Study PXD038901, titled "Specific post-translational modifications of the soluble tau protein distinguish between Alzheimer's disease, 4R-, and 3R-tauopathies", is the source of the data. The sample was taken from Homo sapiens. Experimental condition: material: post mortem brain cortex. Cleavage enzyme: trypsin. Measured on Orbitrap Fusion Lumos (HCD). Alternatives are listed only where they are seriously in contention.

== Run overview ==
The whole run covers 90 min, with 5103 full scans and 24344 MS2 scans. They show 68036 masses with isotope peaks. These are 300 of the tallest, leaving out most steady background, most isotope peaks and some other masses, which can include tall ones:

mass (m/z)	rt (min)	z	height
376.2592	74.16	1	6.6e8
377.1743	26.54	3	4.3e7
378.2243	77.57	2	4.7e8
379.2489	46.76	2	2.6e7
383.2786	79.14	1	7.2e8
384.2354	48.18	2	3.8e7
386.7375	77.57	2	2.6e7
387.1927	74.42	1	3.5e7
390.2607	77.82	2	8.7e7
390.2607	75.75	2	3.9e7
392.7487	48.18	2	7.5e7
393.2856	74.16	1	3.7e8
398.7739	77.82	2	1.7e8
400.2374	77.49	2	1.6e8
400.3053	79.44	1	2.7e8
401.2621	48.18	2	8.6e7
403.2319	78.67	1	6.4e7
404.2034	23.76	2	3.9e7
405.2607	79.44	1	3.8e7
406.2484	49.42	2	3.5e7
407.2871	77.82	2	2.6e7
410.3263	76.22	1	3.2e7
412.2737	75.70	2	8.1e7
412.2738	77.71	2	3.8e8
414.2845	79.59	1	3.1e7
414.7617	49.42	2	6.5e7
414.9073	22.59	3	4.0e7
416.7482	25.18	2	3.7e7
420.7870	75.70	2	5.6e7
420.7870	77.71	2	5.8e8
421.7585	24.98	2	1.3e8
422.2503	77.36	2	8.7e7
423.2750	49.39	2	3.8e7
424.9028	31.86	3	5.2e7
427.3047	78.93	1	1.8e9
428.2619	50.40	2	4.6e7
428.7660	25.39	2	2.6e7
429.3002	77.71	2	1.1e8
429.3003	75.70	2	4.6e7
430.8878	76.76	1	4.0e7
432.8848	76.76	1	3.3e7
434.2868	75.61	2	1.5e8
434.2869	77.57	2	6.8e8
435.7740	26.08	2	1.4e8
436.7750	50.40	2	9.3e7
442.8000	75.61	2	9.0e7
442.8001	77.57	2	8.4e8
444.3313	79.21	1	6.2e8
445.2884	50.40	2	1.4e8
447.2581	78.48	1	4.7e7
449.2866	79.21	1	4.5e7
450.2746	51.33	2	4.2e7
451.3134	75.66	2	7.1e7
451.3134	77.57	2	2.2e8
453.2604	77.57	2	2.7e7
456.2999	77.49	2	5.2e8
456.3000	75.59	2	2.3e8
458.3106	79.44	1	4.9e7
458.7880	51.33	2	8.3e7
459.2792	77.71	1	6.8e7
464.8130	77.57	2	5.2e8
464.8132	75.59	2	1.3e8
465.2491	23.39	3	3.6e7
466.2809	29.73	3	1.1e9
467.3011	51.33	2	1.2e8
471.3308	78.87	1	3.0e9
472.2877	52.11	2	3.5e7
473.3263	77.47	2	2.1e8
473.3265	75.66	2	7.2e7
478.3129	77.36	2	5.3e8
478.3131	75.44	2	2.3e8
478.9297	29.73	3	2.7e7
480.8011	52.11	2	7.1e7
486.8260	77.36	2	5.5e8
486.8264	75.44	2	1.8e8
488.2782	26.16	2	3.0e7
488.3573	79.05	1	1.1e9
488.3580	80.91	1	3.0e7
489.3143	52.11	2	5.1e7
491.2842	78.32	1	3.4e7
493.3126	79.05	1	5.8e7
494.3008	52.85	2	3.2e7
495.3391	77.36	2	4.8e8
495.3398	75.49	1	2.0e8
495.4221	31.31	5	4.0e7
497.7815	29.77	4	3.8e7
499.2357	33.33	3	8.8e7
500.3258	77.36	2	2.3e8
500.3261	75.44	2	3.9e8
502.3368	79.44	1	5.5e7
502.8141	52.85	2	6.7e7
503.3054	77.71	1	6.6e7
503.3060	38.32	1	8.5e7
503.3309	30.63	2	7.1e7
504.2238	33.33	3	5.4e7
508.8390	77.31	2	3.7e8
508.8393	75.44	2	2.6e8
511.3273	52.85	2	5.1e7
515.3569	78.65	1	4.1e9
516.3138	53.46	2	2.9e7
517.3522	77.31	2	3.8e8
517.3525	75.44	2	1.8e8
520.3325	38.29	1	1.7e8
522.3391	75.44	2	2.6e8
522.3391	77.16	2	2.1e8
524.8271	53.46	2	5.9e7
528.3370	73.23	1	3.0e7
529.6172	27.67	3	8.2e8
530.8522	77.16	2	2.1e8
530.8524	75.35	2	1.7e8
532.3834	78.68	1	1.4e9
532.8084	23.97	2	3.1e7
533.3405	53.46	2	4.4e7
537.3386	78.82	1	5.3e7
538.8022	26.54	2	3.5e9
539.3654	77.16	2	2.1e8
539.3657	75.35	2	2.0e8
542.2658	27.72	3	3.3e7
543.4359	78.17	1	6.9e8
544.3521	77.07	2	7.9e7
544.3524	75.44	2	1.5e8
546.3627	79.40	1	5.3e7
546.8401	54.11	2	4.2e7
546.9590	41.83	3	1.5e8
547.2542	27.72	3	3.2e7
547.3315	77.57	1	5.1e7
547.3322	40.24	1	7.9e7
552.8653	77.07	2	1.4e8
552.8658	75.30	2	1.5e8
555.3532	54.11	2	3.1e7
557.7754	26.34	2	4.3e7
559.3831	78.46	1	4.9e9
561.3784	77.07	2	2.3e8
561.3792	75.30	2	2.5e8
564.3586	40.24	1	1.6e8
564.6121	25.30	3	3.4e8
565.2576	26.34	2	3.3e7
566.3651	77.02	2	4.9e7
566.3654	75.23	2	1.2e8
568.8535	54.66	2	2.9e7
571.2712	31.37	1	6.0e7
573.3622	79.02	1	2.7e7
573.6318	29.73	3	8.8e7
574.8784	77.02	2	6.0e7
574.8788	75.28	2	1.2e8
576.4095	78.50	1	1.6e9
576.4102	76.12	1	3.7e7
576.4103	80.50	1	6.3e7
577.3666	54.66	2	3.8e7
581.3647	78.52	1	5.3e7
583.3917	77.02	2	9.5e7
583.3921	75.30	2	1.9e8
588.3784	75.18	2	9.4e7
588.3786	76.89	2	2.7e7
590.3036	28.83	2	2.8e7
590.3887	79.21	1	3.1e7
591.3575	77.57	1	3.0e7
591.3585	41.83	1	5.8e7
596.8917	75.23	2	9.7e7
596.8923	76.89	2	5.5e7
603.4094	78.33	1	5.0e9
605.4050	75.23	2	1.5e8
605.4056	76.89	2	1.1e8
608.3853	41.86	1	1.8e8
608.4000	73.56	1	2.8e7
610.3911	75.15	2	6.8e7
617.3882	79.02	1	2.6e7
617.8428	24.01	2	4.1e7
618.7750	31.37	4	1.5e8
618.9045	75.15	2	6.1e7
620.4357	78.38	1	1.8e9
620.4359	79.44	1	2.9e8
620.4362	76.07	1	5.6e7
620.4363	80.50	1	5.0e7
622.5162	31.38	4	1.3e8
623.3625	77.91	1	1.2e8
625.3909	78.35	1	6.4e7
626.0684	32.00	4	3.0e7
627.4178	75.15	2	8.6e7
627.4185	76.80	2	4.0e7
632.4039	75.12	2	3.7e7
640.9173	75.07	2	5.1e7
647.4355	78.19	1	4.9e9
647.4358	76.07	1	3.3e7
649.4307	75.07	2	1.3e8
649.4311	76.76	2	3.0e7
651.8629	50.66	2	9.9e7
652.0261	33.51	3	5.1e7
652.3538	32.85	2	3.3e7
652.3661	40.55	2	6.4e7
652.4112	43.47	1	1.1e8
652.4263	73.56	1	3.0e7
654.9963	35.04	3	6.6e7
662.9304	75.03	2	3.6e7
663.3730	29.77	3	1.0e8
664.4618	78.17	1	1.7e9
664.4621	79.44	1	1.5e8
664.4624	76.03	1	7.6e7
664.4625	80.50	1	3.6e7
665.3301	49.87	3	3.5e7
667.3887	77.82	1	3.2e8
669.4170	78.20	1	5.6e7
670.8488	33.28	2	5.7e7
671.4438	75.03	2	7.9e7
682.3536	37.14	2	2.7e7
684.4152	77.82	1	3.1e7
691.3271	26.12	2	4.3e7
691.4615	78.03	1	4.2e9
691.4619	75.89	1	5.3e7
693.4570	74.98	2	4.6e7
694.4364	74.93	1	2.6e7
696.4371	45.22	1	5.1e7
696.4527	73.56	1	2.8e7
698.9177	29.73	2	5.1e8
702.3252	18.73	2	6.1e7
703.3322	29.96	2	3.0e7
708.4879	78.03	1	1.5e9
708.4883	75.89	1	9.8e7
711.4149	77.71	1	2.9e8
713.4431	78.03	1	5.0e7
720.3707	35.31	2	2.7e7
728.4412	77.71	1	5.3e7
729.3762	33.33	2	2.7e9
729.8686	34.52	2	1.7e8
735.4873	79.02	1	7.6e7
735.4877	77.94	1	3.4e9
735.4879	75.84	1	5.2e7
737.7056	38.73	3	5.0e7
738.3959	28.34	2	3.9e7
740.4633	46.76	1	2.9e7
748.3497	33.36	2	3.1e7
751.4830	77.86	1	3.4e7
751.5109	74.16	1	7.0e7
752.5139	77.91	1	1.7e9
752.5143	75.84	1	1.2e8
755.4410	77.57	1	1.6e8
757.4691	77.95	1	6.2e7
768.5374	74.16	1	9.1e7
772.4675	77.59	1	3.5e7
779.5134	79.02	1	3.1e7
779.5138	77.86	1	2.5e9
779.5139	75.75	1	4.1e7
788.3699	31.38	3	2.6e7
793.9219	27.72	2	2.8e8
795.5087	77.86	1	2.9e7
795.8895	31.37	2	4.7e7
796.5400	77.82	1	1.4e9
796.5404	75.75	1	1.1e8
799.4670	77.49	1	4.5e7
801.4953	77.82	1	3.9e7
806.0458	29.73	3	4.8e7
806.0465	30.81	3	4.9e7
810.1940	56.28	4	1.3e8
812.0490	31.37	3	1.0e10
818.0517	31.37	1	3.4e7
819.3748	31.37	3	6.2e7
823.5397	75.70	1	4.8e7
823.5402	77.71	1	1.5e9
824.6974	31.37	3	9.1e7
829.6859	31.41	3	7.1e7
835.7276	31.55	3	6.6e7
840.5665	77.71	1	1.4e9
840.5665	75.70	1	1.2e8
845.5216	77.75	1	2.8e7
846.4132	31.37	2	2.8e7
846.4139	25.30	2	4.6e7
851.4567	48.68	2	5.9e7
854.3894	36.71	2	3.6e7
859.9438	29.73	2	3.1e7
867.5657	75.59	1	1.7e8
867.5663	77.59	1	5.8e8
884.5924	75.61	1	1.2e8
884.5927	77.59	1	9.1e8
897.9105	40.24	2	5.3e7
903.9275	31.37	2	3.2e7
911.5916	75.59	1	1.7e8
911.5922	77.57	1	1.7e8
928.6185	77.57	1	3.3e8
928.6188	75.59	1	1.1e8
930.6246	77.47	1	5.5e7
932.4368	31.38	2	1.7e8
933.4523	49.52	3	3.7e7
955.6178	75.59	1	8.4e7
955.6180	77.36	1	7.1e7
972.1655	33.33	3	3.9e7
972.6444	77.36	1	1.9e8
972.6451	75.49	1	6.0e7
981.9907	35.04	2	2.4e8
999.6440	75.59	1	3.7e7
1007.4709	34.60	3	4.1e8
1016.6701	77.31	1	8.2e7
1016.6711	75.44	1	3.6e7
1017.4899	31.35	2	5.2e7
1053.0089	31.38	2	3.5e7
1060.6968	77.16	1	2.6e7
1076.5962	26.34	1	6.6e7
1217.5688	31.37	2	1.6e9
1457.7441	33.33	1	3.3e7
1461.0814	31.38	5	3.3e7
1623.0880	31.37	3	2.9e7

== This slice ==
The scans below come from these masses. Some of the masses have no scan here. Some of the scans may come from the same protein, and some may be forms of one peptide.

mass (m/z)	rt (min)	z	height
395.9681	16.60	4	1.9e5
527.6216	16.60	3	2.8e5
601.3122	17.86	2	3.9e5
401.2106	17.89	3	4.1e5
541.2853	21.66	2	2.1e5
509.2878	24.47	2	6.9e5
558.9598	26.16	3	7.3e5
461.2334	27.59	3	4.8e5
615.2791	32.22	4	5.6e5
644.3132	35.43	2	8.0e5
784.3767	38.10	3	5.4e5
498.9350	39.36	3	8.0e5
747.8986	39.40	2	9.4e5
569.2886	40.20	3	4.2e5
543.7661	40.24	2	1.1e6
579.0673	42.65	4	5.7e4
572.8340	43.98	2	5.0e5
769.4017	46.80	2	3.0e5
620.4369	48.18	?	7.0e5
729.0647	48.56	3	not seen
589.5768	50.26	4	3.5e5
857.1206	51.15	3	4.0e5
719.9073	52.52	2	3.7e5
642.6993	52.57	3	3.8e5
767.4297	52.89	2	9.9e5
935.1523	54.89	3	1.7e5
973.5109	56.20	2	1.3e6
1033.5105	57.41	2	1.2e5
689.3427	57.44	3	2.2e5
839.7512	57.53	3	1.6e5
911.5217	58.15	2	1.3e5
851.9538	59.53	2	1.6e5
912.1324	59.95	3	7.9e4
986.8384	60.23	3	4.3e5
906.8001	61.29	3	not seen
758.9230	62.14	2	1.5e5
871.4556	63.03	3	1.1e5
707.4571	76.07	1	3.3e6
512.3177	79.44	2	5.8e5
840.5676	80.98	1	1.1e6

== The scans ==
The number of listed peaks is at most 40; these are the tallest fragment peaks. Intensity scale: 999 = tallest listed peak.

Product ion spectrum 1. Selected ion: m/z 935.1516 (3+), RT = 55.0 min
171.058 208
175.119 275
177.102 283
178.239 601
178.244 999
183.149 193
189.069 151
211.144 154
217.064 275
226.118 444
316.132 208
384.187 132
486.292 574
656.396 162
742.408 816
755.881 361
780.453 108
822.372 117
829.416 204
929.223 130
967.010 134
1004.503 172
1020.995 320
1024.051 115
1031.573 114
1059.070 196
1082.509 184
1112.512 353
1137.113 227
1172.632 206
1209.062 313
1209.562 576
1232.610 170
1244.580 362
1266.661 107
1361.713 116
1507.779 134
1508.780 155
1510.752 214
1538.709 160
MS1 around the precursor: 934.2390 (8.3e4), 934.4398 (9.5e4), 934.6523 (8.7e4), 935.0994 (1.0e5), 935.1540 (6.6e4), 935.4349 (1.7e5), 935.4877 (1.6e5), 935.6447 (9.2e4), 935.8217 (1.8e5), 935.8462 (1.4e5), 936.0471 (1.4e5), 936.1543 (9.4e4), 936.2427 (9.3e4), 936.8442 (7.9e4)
Best match: GDVGMAGVAIDTVEDTKILFDGIPLEK (90%)
Interpreted peaks: {"y4": 486.292, "y6": 656.396, "y9": 1031.573, "y17 2+": 967.010, "y19 2+": 1059.070, "y21 2+": 1137.113, "y22 2+": 1172.632, "y24 2+": 1266.661}

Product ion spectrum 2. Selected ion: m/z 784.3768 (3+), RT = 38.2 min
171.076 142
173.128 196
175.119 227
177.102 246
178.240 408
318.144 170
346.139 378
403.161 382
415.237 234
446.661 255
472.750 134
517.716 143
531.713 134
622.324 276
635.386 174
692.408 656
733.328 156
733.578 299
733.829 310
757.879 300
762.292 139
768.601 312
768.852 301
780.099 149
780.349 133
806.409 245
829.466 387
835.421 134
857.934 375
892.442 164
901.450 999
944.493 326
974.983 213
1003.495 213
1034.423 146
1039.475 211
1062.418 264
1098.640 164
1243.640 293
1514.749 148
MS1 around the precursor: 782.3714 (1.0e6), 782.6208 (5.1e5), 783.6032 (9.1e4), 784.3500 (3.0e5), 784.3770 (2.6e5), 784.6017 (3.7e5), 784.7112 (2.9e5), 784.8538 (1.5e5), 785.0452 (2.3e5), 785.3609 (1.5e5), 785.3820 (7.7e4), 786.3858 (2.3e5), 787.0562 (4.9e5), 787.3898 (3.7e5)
Best match: [Gln->pyro-Glu]-QYAGFSTVEESNKFYKDNIK (90%)
Interpreted peaks: {"y12": 1514.749, "y12 2+": 757.879, "y14 2+": 857.934, "y15 2+": 901.450, "y16 2+": 974.983, "y17 2+": 1003.495, "b3": 346.139, "b4": 403.161, "y15-H2O 2+": 892.442, "a3": 318.144}

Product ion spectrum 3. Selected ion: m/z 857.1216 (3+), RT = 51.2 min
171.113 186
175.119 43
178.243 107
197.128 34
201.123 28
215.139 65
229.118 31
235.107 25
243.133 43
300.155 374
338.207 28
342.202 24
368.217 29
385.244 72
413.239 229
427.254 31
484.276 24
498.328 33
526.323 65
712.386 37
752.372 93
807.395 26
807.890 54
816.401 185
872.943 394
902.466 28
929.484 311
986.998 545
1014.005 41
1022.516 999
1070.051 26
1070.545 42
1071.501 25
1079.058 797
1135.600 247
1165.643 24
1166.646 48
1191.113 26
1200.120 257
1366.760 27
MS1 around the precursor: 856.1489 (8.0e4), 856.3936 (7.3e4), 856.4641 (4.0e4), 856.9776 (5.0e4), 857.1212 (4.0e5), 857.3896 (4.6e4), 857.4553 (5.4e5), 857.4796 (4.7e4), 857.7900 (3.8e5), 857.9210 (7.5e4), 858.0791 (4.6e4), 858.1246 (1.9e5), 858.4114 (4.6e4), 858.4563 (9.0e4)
Best match: AVEILADIIQNSTLGEAEIERER (99%)
Interpreted peaks: {"y1": 175.119, "y7": 902.466, "y13 2+": 752.372, "y14 2+": 816.401, "y15 2+": 872.943, "y16 2+": 929.484, "y17 2+": 986.998, "y18 2+": 1022.516, "y19 2+": 1079.058, "y20 2+": 1135.600, "y21 2+": 1200.120, "b2": 171.113, "b3": 300.155, "b4": 413.239, "b5": 526.323, "b7": 712.386, "y9-NH3": 1071.501, "y14-H2O 2+": 807.395, "y14-NH3 2+": 807.890, "y18-NH3 2+": 1014.005, "y19-H2O 2+": 1070.051, "y19-NH3 2+": 1070.545, "y21-H2O 2+": 1191.113, "a4": 385.244, "a5": 498.328, "int. TL-H2O": 197.128, "int. VE-CO": 201.123, "int. TL": 215.139, "int. VE": 229.118, "int. EI": 243.133, "int. VEI": 342.202, "int. EILA": 427.254}

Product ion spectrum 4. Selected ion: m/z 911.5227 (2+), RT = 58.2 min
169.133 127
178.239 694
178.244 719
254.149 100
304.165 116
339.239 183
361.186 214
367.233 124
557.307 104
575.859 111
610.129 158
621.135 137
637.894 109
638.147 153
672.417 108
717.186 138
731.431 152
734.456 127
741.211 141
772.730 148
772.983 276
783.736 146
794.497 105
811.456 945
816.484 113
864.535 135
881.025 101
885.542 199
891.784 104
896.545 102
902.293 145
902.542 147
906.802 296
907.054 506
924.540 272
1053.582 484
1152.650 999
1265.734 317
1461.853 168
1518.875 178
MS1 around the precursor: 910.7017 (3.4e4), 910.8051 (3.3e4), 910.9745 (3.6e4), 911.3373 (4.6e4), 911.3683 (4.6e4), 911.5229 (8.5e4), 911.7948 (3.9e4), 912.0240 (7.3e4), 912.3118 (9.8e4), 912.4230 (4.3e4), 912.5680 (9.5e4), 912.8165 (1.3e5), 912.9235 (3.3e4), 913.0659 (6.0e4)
Best match: [Carbamyl]-FLGPVIVEIPHFAALR (80%); else none of these (20%)
Interpreted peaks: {"y7": 811.456, "y8": 924.540, "y9": 1053.582, "y10": 1152.650, "y11": 1265.734, "y13": 1461.853, "y13 2+": 731.431, "y14": 1518.875, "y15 2+": 816.484, "b2": 304.165, "b3": 361.186, "b5": 557.307, "int. GPV": 254.149, "int. LGPV": 367.233}

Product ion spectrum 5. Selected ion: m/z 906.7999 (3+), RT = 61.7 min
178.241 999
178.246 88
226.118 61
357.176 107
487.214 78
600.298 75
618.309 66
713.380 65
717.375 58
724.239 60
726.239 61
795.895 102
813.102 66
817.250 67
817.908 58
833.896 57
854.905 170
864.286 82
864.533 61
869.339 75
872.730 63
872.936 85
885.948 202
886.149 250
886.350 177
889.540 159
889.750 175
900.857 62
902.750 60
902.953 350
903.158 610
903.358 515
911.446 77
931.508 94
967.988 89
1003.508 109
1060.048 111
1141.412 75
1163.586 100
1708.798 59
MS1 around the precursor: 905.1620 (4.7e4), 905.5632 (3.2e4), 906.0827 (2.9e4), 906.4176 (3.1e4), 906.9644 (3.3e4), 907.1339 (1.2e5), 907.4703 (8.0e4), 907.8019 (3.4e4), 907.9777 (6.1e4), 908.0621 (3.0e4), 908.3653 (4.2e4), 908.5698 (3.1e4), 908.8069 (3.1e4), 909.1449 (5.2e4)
Best match: [Carbamyl]-SLQDIIAILGMDELSEEDKLTVSR (35%); else none of these (65%)
Interpreted peaks: {"y10": 1163.586, "y15": 1708.798, "y15 2+": 854.905, "y16 2+": 911.446, "y17 2+": 967.988, "y18 2+": 1003.508, "y19 2+": 1060.048, "b4": 487.214, "b5": 600.298, "b6": 713.380, "b2-H2O": 226.118, "int. LQD": 357.176}

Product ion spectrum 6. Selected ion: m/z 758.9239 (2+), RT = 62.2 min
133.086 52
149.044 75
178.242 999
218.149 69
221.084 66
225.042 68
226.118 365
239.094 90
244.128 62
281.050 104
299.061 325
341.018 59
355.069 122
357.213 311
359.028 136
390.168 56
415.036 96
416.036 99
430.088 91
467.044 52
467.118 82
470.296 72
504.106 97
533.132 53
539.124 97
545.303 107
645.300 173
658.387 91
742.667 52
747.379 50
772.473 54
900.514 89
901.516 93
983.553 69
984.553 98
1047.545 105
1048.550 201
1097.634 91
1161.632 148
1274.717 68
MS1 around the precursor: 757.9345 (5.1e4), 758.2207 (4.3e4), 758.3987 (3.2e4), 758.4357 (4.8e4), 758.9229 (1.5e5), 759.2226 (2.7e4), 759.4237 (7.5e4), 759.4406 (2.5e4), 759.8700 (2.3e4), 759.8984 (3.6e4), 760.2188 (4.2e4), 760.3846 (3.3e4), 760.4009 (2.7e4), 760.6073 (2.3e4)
Best match: [Carbamyl]-TVLIM[Oxidation]ELINNVAK (90%)
Interpreted peaks: {"y2": 218.149, "y5": 545.303, "y6": 658.387, "y8": 900.514, "y9": 1047.545, "b2": 244.128, "b3": 357.213, "b4": 470.296, "y9-CH4SO": 983.553, "b2-H2O": 226.118, "int. IM[Oxidation]E": 390.168, "y8 isotope": 901.516}

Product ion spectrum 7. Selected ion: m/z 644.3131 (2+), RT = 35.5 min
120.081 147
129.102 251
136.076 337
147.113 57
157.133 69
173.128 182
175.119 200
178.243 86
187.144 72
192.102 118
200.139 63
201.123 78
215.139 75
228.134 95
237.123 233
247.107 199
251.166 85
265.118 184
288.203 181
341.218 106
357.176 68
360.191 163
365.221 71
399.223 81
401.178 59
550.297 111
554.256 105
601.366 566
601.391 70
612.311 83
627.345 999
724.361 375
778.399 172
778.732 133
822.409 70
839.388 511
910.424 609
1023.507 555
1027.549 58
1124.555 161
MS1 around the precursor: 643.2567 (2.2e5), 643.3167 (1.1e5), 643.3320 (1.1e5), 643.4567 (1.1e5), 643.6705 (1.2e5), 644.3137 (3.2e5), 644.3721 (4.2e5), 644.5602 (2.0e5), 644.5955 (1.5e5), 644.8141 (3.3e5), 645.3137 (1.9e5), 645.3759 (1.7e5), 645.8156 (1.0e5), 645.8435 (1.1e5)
Best match: YTLADGLEYSR (99%)
Interpreted peaks: {"y1": 175.119, "y4": 554.256, "y6": 724.361, "y7": 839.388, "y8": 910.424, "y9": 1023.507, "y10": 1124.555, "b2": 265.118, "b2-H2O": 247.107, "b3-H2O": 360.191, "a2": 237.123, "int. TL-CO": 187.144, "int. TL": 215.139, "int. LADG": 357.176, "imm Y": 136.076}

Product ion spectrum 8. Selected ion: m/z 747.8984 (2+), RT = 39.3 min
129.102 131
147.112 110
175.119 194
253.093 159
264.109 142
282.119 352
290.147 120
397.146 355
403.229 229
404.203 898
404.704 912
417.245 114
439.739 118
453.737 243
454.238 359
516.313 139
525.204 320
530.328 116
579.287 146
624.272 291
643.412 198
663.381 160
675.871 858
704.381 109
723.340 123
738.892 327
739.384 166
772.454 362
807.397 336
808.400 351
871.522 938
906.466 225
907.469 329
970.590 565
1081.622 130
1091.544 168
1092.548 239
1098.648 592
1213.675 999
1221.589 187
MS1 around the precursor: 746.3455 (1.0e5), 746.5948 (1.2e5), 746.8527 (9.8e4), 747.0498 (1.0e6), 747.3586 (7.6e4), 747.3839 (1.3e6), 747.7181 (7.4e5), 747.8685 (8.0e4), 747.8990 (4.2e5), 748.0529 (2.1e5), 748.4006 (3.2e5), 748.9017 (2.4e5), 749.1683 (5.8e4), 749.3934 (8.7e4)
Best match: SGHDQVVELLLER (99%)
Interpreted peaks: {"y1": 175.119, "y3": 417.245, "y4": 530.328, "y5": 643.412, "y6": 772.454, "y7": 871.522, "y8": 970.590, "y9": 1098.648, "y10": 1213.675, "y11 2+": 675.871, "y12 2+": 704.381, "b3": 282.119, "b4": 397.146, "b5": 525.204, "b6": 624.272, "b7": 723.340, "y9-NH3": 1081.622, "b3-H2O": 264.109, "parent-H2O 2+": 738.892, "parent-NH3 2+": 739.384, "int. HD": 253.093}

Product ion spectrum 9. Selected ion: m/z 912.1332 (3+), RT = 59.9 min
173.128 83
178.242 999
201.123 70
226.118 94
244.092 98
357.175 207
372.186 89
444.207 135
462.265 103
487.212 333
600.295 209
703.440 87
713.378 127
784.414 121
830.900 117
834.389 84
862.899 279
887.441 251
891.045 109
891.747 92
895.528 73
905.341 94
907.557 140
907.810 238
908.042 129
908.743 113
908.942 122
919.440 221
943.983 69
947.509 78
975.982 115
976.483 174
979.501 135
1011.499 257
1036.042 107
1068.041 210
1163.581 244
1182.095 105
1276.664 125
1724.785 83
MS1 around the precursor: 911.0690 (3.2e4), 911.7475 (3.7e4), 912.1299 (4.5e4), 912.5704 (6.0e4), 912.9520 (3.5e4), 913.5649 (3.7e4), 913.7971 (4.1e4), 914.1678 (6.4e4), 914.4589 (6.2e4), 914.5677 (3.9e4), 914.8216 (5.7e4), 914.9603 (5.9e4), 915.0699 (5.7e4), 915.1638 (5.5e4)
Best match: [Carbamyl]-SLQDIIAILGM[Oxidation]DELSEEDKLTVSR (90%)
Interpreted peaks: {"y4": 462.265, "y6": 703.440, "y8": 947.509, "y10": 1163.581, "y11": 1276.664, "y14 2+": 834.389, "y15": 1724.785, "y15 2+": 862.899, "y16 2+": 919.440, "y17 2+": 975.982, "y18 2+": 1011.499, "y19 2+": 1068.041, "y21 2+": 1182.095, "b3": 372.186, "b4": 487.212, "b5": 600.295, "b6": 713.378, "b7": 784.414, "y15-CH4SO 2+": 830.900, "y16-CH4SO 2+": 887.441, "y17-CH4SO 2+": 943.983, "y18-CH4SO 2+": 979.501, "y19-CH4SO 2+": 1036.042, "b2-H2O": 226.118, "int. LS-CO": 173.128, "int. LS": 201.123, "int. QD": 244.092, "int. LQD": 357.175, "y17 2+ isotope": 976.483}

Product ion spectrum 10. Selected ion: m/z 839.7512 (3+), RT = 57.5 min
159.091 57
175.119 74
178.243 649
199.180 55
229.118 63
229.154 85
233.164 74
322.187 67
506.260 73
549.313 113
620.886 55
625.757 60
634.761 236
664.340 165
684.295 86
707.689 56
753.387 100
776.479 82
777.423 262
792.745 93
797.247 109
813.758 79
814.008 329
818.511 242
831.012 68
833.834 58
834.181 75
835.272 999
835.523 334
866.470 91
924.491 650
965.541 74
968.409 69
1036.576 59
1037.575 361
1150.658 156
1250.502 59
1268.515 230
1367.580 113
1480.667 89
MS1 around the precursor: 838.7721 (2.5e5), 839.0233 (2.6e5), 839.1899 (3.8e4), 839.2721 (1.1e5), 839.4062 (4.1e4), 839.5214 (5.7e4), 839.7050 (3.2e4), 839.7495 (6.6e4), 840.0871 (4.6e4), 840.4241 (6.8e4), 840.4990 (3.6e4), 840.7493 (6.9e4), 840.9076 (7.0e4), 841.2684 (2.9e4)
Best match: EYFRDQEGQDVLLFIDNIFR (99%)
Interpreted peaks: {"y1": 175.119, "y2": 322.187, "y4": 549.313, "y5": 664.340, "y6": 777.423, "y7": 924.491, "y8": 1037.575, "y9": 1150.658, "b7": 968.409, "b10": 1268.515, "b10 2+": 634.761, "b11": 1367.580, "b11 2+": 684.295, "b12": 1480.667, "b10-H2O": 1250.502, "b10-H2O 2+": 625.757, "int. ID": 229.118}

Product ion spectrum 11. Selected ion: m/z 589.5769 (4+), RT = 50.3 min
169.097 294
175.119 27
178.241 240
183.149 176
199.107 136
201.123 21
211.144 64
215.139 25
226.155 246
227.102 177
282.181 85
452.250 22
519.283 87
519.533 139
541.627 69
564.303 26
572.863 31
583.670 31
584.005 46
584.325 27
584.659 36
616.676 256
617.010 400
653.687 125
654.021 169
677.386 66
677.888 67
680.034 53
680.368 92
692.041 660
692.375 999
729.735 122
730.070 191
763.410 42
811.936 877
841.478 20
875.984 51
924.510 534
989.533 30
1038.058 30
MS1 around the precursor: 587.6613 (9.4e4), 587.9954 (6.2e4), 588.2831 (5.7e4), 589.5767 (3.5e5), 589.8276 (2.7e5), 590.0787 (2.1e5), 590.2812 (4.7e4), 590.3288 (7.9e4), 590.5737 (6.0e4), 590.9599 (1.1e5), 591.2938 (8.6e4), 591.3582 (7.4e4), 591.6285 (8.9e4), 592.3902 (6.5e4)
Best match: APIPEPKPGDLIEIFRPFYR (90%)
Interpreted peaks: {"y1": 175.119, "y8 2+": 564.303, "y10 2+": 677.386, "y12 2+": 763.410, "y13 2+": 811.936, "y13 3+": 541.627, "y14 2+": 875.984, "y14 3+": 584.325, "y15 2+": 924.510, "y15 3+": 616.676, "y17 3+": 692.041, "y17 4+": 519.283, "y18 3+": 729.735, "b2": 169.097, "b3": 282.181, "int. PI-CO": 183.149, "int. PE-CO": 199.107, "int. PI": 211.144, "int. PK": 226.155, "int. PE": 227.102, "int. PEPK": 452.250, "y17 4+ isotope": 519.533, "y14 3+ isotope": 584.659, "y15 3+ isotope": 617.010, "y10 2+ isotope": 677.888, "y17 3+ isotope": 692.375, "y18 3+ isotope": 730.070}

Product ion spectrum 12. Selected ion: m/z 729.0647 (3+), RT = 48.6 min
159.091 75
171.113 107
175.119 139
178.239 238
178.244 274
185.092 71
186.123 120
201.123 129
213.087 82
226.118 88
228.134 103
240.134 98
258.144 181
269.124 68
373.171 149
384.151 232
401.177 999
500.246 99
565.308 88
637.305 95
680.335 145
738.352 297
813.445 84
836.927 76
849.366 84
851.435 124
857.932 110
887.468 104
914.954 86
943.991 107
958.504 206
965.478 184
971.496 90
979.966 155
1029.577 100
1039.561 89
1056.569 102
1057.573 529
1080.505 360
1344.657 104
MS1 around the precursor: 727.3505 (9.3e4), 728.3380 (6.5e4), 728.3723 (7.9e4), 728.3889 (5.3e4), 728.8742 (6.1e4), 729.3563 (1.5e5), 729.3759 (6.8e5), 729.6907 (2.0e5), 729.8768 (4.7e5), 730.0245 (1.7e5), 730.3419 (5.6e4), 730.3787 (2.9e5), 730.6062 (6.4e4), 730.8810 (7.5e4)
Best match: LGKTEIVQLLLQHMAHPDAA (60%); else none of these (40%)
Interpreted peaks: {"y4": 373.171, "y8": 849.366, "y17 2+": 943.991, "b2": 171.113, "b19-H2O 2+": 1039.561}

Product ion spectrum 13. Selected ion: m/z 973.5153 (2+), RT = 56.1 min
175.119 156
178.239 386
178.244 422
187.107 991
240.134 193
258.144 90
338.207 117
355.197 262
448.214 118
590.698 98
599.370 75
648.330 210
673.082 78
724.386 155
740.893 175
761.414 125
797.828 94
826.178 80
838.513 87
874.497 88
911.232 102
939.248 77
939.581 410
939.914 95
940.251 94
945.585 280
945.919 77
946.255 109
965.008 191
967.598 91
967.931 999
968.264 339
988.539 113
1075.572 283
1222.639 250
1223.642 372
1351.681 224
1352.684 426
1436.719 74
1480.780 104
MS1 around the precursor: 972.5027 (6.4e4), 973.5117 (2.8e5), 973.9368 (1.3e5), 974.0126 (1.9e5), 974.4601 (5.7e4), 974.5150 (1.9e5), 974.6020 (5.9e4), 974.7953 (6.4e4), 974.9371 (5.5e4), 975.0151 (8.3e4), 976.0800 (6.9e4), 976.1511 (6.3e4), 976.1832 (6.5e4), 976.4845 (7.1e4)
Best match: [Gln->pyro-Glu]-QLLEKEFSNLISLGTDR (99%)
Interpreted peaks: {"y1": 175.119, "y4": 448.214, "y6": 648.330, "y7": 761.414, "y8": 874.497, "y9": 988.539, "y10": 1075.572, "y11": 1222.639, "y12": 1351.681, "b3": 338.207, "b6": 724.386, "parent-NH3 2+": 965.008, "int. SLG-H2O": 240.134, "int. SLG": 258.144, "y11 isotope": 1223.642}

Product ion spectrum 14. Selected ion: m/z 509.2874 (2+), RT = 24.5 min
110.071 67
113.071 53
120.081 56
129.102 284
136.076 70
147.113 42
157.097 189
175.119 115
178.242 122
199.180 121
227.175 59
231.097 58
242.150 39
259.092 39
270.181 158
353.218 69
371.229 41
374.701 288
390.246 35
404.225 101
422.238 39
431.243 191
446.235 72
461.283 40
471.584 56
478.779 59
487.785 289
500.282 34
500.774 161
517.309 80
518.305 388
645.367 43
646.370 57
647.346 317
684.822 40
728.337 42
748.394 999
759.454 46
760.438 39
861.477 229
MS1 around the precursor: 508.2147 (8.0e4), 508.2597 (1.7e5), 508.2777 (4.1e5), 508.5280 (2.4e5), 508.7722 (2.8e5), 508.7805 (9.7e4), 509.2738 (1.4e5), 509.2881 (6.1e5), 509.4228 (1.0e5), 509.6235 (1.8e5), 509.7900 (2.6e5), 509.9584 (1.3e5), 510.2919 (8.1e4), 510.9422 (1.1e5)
Best match: KLEEQSKR (95%)
Interpreted peaks: {"y1": 175.119, "y3": 390.246, "y4": 518.305, "y5": 647.346, "b3": 371.229, "b3-H2O": 353.218, "parent-H2O 2+": 500.282, "parent-NH3 2+": 500.774}

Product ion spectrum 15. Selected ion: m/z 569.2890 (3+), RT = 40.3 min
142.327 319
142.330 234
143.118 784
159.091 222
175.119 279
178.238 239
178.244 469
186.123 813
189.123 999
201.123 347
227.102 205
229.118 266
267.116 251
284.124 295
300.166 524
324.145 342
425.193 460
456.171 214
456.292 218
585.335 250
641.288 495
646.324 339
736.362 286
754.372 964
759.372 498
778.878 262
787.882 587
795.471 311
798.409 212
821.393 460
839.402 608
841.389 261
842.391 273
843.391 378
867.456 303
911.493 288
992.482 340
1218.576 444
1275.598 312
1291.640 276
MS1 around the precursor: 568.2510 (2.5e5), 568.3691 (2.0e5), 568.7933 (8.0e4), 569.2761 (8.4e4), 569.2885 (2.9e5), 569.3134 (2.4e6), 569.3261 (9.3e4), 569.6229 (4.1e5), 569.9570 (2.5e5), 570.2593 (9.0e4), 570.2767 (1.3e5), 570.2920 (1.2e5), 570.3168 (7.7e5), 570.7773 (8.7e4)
Best match: GKNPEDLIWHTPEGI (99%)
Interpreted peaks: {"y2": 189.123, "y7": 839.402, "b2": 186.123, "b3": 300.166, "b6": 641.288, "b7": 754.372, "b8": 867.456, "b11": 1291.640, "b11 2+": 646.324, "b13 2+": 759.372, "b14 2+": 787.882, "y7-H2O": 821.393, "b7-H2O": 736.362, "b14-H2O 2+": 778.878, "int. DL-CO": 201.123, "int. PE": 227.102, "int. DL": 229.118, "int. PEG": 284.124, "int. WH": 324.145, "int. WHT": 425.193, "int. NPED": 456.171, "imm W": 159.091}

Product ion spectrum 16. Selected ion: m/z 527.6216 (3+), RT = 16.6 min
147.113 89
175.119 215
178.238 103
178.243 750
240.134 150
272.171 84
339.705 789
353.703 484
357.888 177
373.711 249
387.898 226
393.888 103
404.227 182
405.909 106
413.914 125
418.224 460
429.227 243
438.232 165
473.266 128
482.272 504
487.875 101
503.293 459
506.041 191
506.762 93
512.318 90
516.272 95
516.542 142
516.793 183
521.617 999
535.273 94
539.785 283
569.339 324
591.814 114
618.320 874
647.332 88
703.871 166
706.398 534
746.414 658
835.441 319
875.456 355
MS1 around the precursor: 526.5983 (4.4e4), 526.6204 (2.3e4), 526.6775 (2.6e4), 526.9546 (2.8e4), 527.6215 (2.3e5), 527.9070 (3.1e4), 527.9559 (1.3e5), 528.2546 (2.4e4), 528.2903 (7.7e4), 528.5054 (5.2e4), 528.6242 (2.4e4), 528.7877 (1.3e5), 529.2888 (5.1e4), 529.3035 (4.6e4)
Best match: LRELGHEKDSLQR (99%)
Interpreted peaks: {"y1": 175.119, "y4": 503.293, "y5": 618.320, "y6": 746.414, "y6 2+": 373.711, "y7": 875.456, "y7 2+": 438.232, "y8 2+": 506.762, "y9 2+": 535.273, "y10 2+": 591.814, "b4": 512.318, "b5": 569.339, "b6": 706.398, "b6 2+": 353.703, "b7": 835.441, "b7 2+": 418.224, "b8 2+": 482.272, "b9 2+": 539.785, "b12 2+": 703.871, "y7-H2O 2+": 429.227, "y11-H2O 2+": 647.332, "b8-H2O 2+": 473.266, "parent-H2O 3+": 521.617}

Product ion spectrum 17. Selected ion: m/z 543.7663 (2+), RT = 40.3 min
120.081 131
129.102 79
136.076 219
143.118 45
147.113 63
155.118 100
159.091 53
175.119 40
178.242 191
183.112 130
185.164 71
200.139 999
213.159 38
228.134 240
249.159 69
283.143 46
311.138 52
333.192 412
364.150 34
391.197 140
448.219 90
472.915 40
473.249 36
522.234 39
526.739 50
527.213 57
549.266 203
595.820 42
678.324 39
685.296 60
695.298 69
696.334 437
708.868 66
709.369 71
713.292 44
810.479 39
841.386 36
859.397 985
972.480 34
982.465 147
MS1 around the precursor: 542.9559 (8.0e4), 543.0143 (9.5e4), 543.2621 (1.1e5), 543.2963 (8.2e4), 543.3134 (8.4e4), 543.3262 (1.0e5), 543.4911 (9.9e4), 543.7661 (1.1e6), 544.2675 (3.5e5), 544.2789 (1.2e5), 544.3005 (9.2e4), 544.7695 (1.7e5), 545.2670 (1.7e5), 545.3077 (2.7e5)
Best match: NLYFTDWK (99%)
Interpreted peaks: {"y1": 147.113, "y2": 333.192, "y3": 448.219, "y4": 549.266, "y5": 696.334, "y6": 859.397, "y7": 972.480, "b2": 228.134, "b3": 391.197, "y1-H2O": 129.102, "y5-H2O": 678.324, "y6-H2O": 841.386, "a2": 200.139, "int. YF-CO": 283.143, "int. YF": 311.138, "int. FTD": 364.150, "int. YFTD": 527.213, "imm F": 120.081, "imm Y": 136.076, "imm W": 159.091}

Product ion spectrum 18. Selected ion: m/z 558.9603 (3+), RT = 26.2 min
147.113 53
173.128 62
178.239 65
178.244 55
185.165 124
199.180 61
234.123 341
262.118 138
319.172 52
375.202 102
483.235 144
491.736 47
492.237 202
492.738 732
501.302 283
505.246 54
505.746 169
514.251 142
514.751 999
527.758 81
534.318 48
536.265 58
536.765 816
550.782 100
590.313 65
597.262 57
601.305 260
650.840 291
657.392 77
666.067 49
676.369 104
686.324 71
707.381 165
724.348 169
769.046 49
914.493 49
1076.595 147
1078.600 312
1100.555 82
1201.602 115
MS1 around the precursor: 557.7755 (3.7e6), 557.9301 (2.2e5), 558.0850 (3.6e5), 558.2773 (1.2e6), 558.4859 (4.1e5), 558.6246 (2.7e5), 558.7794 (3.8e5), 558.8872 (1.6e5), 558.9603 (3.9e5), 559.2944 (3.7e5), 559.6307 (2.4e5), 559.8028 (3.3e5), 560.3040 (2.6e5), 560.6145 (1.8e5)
Best match: NFIVTGEEQGVPKEK (99%)
Interpreted peaks: {"y1": 147.113, "y4": 501.302, "y6": 657.392, "y8": 914.493, "y10": 1100.555, "y10 2+": 550.782, "y11": 1201.602, "y11 2+": 601.305, "y12 2+": 650.840, "y13 2+": 707.381, "b2": 262.118, "b3": 375.202, "a2": 234.123}

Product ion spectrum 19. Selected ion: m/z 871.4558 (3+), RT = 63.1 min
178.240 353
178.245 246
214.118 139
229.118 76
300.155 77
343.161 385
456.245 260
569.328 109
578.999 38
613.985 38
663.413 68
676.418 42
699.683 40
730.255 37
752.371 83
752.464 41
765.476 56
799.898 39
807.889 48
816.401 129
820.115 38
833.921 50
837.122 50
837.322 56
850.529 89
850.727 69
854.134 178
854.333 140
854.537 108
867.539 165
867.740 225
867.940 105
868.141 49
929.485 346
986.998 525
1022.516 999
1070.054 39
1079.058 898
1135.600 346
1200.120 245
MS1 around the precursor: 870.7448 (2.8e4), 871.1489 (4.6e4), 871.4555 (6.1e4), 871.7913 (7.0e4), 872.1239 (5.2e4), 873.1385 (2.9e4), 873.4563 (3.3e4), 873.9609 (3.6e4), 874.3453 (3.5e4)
Best match: [Carbamyl]-AVEILADIIQNSTLGEAEIERER (35%); else none of these (65%)
Interpreted peaks: {"y13 2+": 752.371, "y14 2+": 816.401, "y16 2+": 929.485, "y17 2+": 986.998, "y18 2+": 1022.516, "y19 2+": 1079.058, "y20 2+": 1135.600, "y21 2+": 1200.120, "b2": 214.118, "b3": 343.161, "b4": 456.245, "b5": 569.328, "y14-NH3 2+": 807.889, "y19-H2O 2+": 1070.054, "int. VE": 229.118, "int. LAD": 300.155}

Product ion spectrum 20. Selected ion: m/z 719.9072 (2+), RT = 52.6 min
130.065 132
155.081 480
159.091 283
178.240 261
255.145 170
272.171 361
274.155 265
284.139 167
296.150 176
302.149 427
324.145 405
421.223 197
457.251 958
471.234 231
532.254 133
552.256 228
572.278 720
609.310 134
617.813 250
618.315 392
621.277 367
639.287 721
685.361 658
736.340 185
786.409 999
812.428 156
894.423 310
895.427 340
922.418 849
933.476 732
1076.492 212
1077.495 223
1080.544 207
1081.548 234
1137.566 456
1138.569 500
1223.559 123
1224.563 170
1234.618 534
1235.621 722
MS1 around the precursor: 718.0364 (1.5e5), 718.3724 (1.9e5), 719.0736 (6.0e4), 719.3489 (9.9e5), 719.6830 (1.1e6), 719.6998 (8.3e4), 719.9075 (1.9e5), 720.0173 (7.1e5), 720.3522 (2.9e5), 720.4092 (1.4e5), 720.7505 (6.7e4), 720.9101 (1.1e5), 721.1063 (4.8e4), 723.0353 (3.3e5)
Best match: FLGPVIVEIPHFA (60%); else none of these (40%)
Interpreted peaks: {"y4": 471.234, "y7": 812.428}

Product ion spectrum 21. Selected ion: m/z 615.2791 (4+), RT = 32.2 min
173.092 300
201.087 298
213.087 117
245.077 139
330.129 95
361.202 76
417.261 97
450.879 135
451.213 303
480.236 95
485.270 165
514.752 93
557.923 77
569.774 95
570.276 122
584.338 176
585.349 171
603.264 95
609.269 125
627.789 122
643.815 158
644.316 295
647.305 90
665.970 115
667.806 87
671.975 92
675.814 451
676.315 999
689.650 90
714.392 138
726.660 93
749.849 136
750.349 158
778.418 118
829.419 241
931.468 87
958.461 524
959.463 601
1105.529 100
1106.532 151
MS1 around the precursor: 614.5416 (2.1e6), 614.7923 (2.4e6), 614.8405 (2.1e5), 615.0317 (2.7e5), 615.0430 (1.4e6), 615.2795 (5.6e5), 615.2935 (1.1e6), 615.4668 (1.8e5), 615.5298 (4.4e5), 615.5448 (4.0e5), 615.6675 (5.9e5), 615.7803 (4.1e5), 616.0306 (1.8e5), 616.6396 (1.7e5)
Best match: no confident match
Part of the spectrum fits: LRFPAEDEFPDLSAHNNHM[Oxidation]AK, charge 4, m/z 614.54; its peaks: b3 417.261, b5 585.349, b6 714.392, b7 829.419, b8 958.461, b9 1105.529

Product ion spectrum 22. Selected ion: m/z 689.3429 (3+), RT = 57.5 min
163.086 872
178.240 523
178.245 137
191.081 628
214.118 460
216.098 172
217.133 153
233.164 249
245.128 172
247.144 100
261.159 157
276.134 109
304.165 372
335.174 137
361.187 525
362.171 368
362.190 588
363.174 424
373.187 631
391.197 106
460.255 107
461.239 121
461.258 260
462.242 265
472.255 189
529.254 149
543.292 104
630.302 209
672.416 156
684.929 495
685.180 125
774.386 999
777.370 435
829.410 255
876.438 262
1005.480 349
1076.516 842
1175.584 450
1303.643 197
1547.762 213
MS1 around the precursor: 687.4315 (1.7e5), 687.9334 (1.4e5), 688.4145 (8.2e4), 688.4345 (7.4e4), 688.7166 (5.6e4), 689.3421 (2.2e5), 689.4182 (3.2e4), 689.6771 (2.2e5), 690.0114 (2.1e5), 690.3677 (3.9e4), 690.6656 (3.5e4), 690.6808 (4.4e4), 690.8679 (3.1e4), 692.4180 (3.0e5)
Best match: [Carbamyl]-FLSQPFQVAEVFTGHMGK (85%); else none of these (15%)
Interpreted peaks: {"y3": 335.174, "y5": 529.254, "y6": 630.302, "y7": 777.370, "y8": 876.438, "y9": 1005.480, "y10": 1076.516, "y11": 1175.584, "y12": 1303.643, "y14": 1547.762, "y14 2+": 774.386, "b1": 191.081, "b2": 304.165, "b3": 391.197, "y15-H2O 2+": 829.410, "b3-H2O": 373.187, "a1": 163.086, "int. SQ": 216.098, "int. PF-CO": 217.133, "int. PF": 245.128, "int. VF": 247.144, "int. FQ": 276.134, "int. PFQV": 472.255, "int. PFQVA": 543.292}

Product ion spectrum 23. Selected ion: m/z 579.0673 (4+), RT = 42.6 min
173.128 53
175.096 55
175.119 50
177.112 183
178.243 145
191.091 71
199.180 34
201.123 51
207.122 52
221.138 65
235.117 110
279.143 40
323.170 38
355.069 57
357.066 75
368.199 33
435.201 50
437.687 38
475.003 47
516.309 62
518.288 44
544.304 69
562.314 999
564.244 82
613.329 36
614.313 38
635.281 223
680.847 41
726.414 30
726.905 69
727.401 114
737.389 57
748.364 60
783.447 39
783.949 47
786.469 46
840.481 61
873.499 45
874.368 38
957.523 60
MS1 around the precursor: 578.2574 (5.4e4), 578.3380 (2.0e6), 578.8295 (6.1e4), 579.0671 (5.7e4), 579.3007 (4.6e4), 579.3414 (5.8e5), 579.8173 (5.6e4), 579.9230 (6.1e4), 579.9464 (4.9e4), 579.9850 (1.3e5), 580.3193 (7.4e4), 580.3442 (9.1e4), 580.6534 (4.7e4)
Best match: KLQDELLLNKEQLLAEMER (99%)
Interpreted peaks: {"y1": 175.119, "y3": 435.201, "y4": 564.244, "y5": 635.281, "y6": 748.364, "y11 2+": 680.847, "y12 2+": 737.389, "b5": 614.313, "b6": 727.401, "b7": 840.481, "b12 2+": 726.905, "b13 2+": 783.447, "b3-NH3 2+": 177.112, "b13 2+ isotope": 783.949}

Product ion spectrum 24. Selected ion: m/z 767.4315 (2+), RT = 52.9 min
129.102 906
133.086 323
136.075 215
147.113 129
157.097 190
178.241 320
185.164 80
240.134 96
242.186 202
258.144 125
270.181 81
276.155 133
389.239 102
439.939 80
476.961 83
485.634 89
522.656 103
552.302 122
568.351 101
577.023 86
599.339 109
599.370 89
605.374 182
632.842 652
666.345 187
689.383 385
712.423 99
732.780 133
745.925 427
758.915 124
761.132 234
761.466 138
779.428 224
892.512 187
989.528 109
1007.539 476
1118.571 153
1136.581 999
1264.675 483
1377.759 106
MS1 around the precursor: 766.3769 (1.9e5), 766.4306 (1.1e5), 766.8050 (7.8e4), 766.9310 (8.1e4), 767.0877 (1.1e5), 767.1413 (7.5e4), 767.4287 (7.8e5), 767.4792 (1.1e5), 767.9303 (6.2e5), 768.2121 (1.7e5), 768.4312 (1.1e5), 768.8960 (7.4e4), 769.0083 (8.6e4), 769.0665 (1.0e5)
Best match: [Carbamyl]-ILKEDILNYLEK (90%)
Interpreted peaks: {"y1": 147.113, "y2": 276.155, "y3": 389.239, "y4": 552.302, "y5": 666.345, "y6": 779.428, "y7": 892.512, "y8": 1007.539, "y9": 1136.581, "y10": 1264.675, "y10 2+": 632.842, "y11": 1377.759, "y11 2+": 689.383, "b1": 157.097, "b2": 270.181, "y2-H2O": 258.144, "y8-H2O": 989.528, "y9-H2O": 1118.571, "a1": 129.102, "a2": 242.186, "parent-NH3 2+": 758.915, "imm Y": 136.075}

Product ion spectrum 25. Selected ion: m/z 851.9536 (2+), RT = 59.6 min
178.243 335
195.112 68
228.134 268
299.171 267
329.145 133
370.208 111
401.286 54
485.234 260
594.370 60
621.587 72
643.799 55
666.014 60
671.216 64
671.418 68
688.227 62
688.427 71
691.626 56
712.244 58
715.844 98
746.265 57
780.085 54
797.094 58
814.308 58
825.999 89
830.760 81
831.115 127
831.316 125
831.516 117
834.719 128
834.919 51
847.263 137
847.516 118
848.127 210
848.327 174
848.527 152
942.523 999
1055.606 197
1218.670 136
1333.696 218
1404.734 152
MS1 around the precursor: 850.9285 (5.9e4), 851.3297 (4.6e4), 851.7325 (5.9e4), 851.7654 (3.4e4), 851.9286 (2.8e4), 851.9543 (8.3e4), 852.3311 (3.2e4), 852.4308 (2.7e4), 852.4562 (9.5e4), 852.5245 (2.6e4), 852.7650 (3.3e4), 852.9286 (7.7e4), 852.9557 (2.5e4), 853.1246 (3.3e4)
Best match: [Carbamyl]-IAAADYIPTVEDILR (85%); else none of these (15%)
Interpreted peaks: {"y3": 401.286, "y8": 942.523, "y9": 1055.606, "y10": 1218.670, "y11": 1333.696, "y12": 1404.734, "b2": 228.134, "b3": 299.171, "b4": 370.208, "b5": 485.234, "int. AAAD": 329.145}

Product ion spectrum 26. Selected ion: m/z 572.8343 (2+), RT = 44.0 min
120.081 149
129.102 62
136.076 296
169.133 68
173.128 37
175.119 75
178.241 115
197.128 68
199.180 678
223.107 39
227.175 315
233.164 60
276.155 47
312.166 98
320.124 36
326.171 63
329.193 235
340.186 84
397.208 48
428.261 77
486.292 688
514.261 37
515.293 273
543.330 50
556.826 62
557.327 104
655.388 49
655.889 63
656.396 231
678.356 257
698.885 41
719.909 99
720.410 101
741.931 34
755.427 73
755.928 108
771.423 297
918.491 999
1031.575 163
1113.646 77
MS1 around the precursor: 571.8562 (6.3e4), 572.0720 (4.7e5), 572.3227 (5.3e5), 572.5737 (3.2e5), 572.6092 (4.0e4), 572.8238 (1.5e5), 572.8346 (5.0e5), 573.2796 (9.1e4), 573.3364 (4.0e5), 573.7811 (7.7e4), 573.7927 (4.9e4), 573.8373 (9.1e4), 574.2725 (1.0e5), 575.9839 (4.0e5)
Against scan 1, the neutral mass is about 1658.78 Da lighter. Recurring here: that scan's y4, y6 and y9.
Best match: ILFDGIPLEK (99%)
Interpreted peaks: {"y2": 276.155, "y4": 486.292, "y6": 656.396, "y7": 771.423, "y8": 918.491, "y9": 1031.575, "b2": 227.175, "y1-H2O": 129.102, "a2": 199.180, "int. FDG": 320.124, "int. PLE": 340.186, "imm F": 120.081}

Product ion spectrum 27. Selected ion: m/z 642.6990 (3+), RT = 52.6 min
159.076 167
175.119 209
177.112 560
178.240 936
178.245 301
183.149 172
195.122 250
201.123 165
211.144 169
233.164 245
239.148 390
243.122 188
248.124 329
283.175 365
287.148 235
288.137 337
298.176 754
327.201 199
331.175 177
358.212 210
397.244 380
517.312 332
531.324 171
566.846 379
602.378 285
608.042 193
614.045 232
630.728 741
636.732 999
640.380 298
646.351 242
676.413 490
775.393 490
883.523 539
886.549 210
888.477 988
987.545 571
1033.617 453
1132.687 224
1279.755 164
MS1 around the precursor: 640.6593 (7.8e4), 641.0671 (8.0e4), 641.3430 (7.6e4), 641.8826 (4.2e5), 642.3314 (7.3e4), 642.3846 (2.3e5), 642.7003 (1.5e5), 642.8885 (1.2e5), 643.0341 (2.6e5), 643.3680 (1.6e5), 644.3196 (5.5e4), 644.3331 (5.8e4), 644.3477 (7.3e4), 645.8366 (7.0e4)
Best match: KHPSLIPLFVFIGTGATGA (90%)
Interpreted peaks: {"y3": 248.124, "b6": 676.413, "b8": 886.549, "b9": 1033.617, "b9 2+": 517.312, "b10": 1132.687, "b10 2+": 566.846, "b11": 1279.755, "b11 2+": 640.380}

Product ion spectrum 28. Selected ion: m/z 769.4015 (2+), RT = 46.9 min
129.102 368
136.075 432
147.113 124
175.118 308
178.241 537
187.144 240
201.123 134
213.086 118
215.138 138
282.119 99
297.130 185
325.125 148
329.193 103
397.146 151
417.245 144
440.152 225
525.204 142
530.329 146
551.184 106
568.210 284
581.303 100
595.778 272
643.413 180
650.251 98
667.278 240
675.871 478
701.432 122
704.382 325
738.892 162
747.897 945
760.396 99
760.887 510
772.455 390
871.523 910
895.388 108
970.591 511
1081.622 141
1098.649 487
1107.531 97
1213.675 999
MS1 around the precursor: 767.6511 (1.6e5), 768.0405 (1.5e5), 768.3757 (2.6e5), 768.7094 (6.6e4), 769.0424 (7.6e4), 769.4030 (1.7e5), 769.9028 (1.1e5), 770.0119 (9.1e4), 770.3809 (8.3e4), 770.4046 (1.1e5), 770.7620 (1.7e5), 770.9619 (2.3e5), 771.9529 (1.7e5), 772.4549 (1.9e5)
Relative to scan 8, the neutral mass is about 43.01 Da heavier. The peaks in common include scan 8's y5, y6, y7, y8, y9, y10, y11 2+ and y12 2+. Shifted by that mass: that scan's b3 to 325.125, b4 to 440.152, b5 to 568.210, b6 to 667.278.
Best match: [Carbamyl]-SGHDQVVELLLER (85%); else none of these (15%)
Interpreted peaks: {"y1": 175.118, "y3": 417.245, "y4": 530.329, "y5": 643.413, "y6": 772.455, "y7": 871.523, "y8": 970.591, "y9": 1098.649, "y10": 1213.675, "y11 2+": 675.871, "y12 2+": 704.382, "b3": 325.125, "b4": 440.152, "b5": 568.210, "b6": 667.278, "b8": 895.388, "y9-NH3": 1081.622, "b5-NH3": 551.184, "b6-NH3": 650.251, "a3": 297.130, "parent-H2O 2+": 760.396, "parent-NH3 2+": 760.887}

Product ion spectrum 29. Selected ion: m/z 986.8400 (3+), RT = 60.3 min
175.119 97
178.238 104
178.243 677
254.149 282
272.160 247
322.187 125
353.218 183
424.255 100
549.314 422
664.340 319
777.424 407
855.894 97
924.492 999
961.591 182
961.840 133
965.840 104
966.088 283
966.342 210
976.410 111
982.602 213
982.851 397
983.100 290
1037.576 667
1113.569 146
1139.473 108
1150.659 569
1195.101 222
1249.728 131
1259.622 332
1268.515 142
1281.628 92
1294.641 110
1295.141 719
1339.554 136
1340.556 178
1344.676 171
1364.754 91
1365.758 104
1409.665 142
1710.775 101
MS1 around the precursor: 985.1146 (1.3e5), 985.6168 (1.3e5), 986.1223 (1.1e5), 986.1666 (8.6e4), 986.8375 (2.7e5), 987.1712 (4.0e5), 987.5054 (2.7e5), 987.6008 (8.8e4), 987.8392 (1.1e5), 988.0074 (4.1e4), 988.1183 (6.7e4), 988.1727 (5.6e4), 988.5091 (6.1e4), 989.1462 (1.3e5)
Against scan 10, this peptide measures about 441.27 Da heavier. Shared peaks include scan 10's y1, y2, y4, y5, y6, y7, y8 and y9. Moved by the same mass: scan 10's b7 to 1409.665 (b12 here).
Best match: GLTVAEYFRDQEGQDVLLFIDNIFR (99%)
Interpreted peaks: {"y1": 175.119, "y2": 322.187, "y4": 549.314, "y5": 664.340, "y6": 777.424, "y7": 924.492, "y8": 1037.576, "y9": 1150.659, "y10": 1249.728, "y11": 1364.754, "y21 2+": 1294.641, "b3": 272.160, "b12": 1409.665, "b3-H2O": 254.149, "b4-H2O": 353.218, "b5-H2O": 424.255, "y11 isotope": 1365.758}

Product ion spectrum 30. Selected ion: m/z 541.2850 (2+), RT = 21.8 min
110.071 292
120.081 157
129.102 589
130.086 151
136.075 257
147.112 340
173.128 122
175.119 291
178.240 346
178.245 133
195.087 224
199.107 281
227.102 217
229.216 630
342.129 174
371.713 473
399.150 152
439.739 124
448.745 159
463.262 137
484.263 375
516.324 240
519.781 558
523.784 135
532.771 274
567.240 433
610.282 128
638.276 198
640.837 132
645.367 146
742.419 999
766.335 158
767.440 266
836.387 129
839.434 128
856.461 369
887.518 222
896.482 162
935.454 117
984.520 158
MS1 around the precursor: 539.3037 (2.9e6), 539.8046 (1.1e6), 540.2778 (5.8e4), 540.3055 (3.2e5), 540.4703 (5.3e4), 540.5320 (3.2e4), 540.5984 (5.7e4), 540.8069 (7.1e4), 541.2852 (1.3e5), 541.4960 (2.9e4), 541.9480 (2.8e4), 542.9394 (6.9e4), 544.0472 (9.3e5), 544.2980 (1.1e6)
Best match: QENHIDVVK (35%); else none of these (65%)
Interpreted peaks: {"y1": 147.112, "b7": 836.387, "b8": 935.454, "y1-H2O": 129.102, "y1-NH3": 130.086, "parent-NH3 2+": 532.771, "imm H": 110.071}

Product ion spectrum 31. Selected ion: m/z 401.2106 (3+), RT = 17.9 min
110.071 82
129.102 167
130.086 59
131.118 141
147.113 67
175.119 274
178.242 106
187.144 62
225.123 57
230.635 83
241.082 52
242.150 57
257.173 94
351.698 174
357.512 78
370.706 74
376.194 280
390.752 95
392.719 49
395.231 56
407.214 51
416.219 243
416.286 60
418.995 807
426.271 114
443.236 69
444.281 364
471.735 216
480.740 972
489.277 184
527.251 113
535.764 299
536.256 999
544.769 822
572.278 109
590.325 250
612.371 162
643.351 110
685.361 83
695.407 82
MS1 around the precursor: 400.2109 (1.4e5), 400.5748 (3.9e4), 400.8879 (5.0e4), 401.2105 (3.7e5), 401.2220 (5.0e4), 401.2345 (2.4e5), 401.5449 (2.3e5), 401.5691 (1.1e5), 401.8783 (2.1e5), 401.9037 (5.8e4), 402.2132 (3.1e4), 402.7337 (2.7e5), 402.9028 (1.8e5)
Best match: LQEELERER (90%)
Interpreted peaks: {"y1": 175.119, "y3 2+": 230.635, "y5 2+": 351.698, "y6 2+": 416.219, "y7 2+": 480.740, "y8 2+": 544.769, "b2": 242.150, "y3-NH3": 443.236, "y4-NH3": 572.278, "y5-NH3": 685.361, "y6-H2O 2+": 407.214, "y7-H2O 2+": 471.735, "y8-H2O 2+": 535.764, "y8-NH3 2+": 536.256, "b2-NH3": 225.123}

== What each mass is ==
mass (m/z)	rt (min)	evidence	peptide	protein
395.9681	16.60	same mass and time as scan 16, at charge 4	LRELGHEKDSLQR	PPFIA3
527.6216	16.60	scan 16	LRELGHEKDSLQR	PPFIA3
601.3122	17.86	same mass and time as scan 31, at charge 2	LQEELERER	BSN
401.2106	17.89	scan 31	LQEELERER	BSN
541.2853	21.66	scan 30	QENHIDVVK (only a guess)	ANK2, if the peptide is right
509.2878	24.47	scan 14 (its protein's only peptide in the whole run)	KLEEQSKR	RASEF (rests on one peptide)
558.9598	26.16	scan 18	NFIVTGEEQGVPKEK	MMUT
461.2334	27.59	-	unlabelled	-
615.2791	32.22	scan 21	unlabelled	-
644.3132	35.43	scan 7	YTLADGLEYSR	MMUT
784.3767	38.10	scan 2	[Gln->pyro-Glu]-QYAGFSTVEESNKFYKDNIK	MMUT
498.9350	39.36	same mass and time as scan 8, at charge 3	SGHDQVVELLLER	ANK2
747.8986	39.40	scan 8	SGHDQVVELLLER	ANK2
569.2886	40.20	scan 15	GKNPEDLIWHTPEGI	MMUT
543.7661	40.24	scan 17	NLYFTDWK	NID1
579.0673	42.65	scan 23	KLQDELLLNKEQLLAEMER	PPFIA3
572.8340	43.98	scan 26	ILFDGIPLEK	MMUT
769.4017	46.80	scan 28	[Carbamyl]-SGHDQVVELLLER	ANK2
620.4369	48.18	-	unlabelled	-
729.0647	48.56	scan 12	LGKTEIVQLLLQHMAHPDAA (uncertain)	ANK2, if the peptide is right
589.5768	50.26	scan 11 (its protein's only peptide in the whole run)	APIPEPKPGDLIEIFRPFYR	PLAAT3 (rests on one peptide)
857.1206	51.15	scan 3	AVEILADIIQNSTLGEAEIERER	PMPCB
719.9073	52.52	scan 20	FLGPVIVEIPHFA (uncertain)	ANK2, if the peptide is right
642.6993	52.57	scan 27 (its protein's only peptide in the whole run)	KHPSLIPLFVFIGTGATGA	NDUFA4 (rests on one peptide)
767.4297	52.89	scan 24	[Carbamyl]-ILKEDILNYLEK	DBT
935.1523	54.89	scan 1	GDVGMAGVAIDTVEDTKILFDGIPLEK	MMUT
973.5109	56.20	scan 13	[Gln->pyro-Glu]-QLLEKEFSNLISLGTDR	PPFIA3
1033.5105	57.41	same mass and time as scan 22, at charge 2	[Carbamyl]-FLSQPFQVAEVFTGHMGK	ATP5F1B
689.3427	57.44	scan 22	[Carbamyl]-FLSQPFQVAEVFTGHMGK	ATP5F1B
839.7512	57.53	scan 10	EYFRDQEGQDVLLFIDNIFR	ATP5F1B
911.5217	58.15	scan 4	[Carbamyl]-FLGPVIVEIPHFAALR (uncertain)	ANK2, if the peptide is right
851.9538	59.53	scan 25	[Carbamyl]-IAAADYIPTVEDILR	GNAZ
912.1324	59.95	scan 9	[Carbamyl]-SLQDIIAILGM[Oxidation]DELSEEDKLTVSR	ATP5F1B
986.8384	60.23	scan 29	GLTVAEYFRDQEGQDVLLFIDNIFR	ATP5F1B
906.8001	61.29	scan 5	[Carbamyl]-SLQDIIAILGMDELSEEDKLTVSR (only a guess)	ATP5F1B, if the peptide is right
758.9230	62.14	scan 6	[Carbamyl]-TVLIM[Oxidation]ELINNVAK	ATP5F1B
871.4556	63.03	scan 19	[Carbamyl]-AVEILADIIQNSTLGEAEIERER (only a guess)	PMPCB, if the peptide is right
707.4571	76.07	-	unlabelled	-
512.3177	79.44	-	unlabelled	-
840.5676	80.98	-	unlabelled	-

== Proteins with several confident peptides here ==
- Scans 1, 2, 7, 15, 18 and 26: 6 peptides of Methylmalonyl-CoA mutase, mitochondrial (MMUT, P22033). These scans cover residues 53-67, 109-128, 155-181, 198-212 and 279-289 of its 750 residues.
- Scans 6, 9, 10, 22 and 29: 5 peptides of ATP synthase F(1) complex subunit beta, mitochondrial (ATP5F1B, P06576). These scans cover residues 213-225, 286-310, 433-456 and 463-480 of its 529 residues. Scan 5 may belong here too.
- Scans 13, 16 and 23: 3 peptides of Liprin-alpha-3 (PPFIA3, O75145). These scans cover residues 60-72, 471-489 and 1098-1114 of its 1194 residues.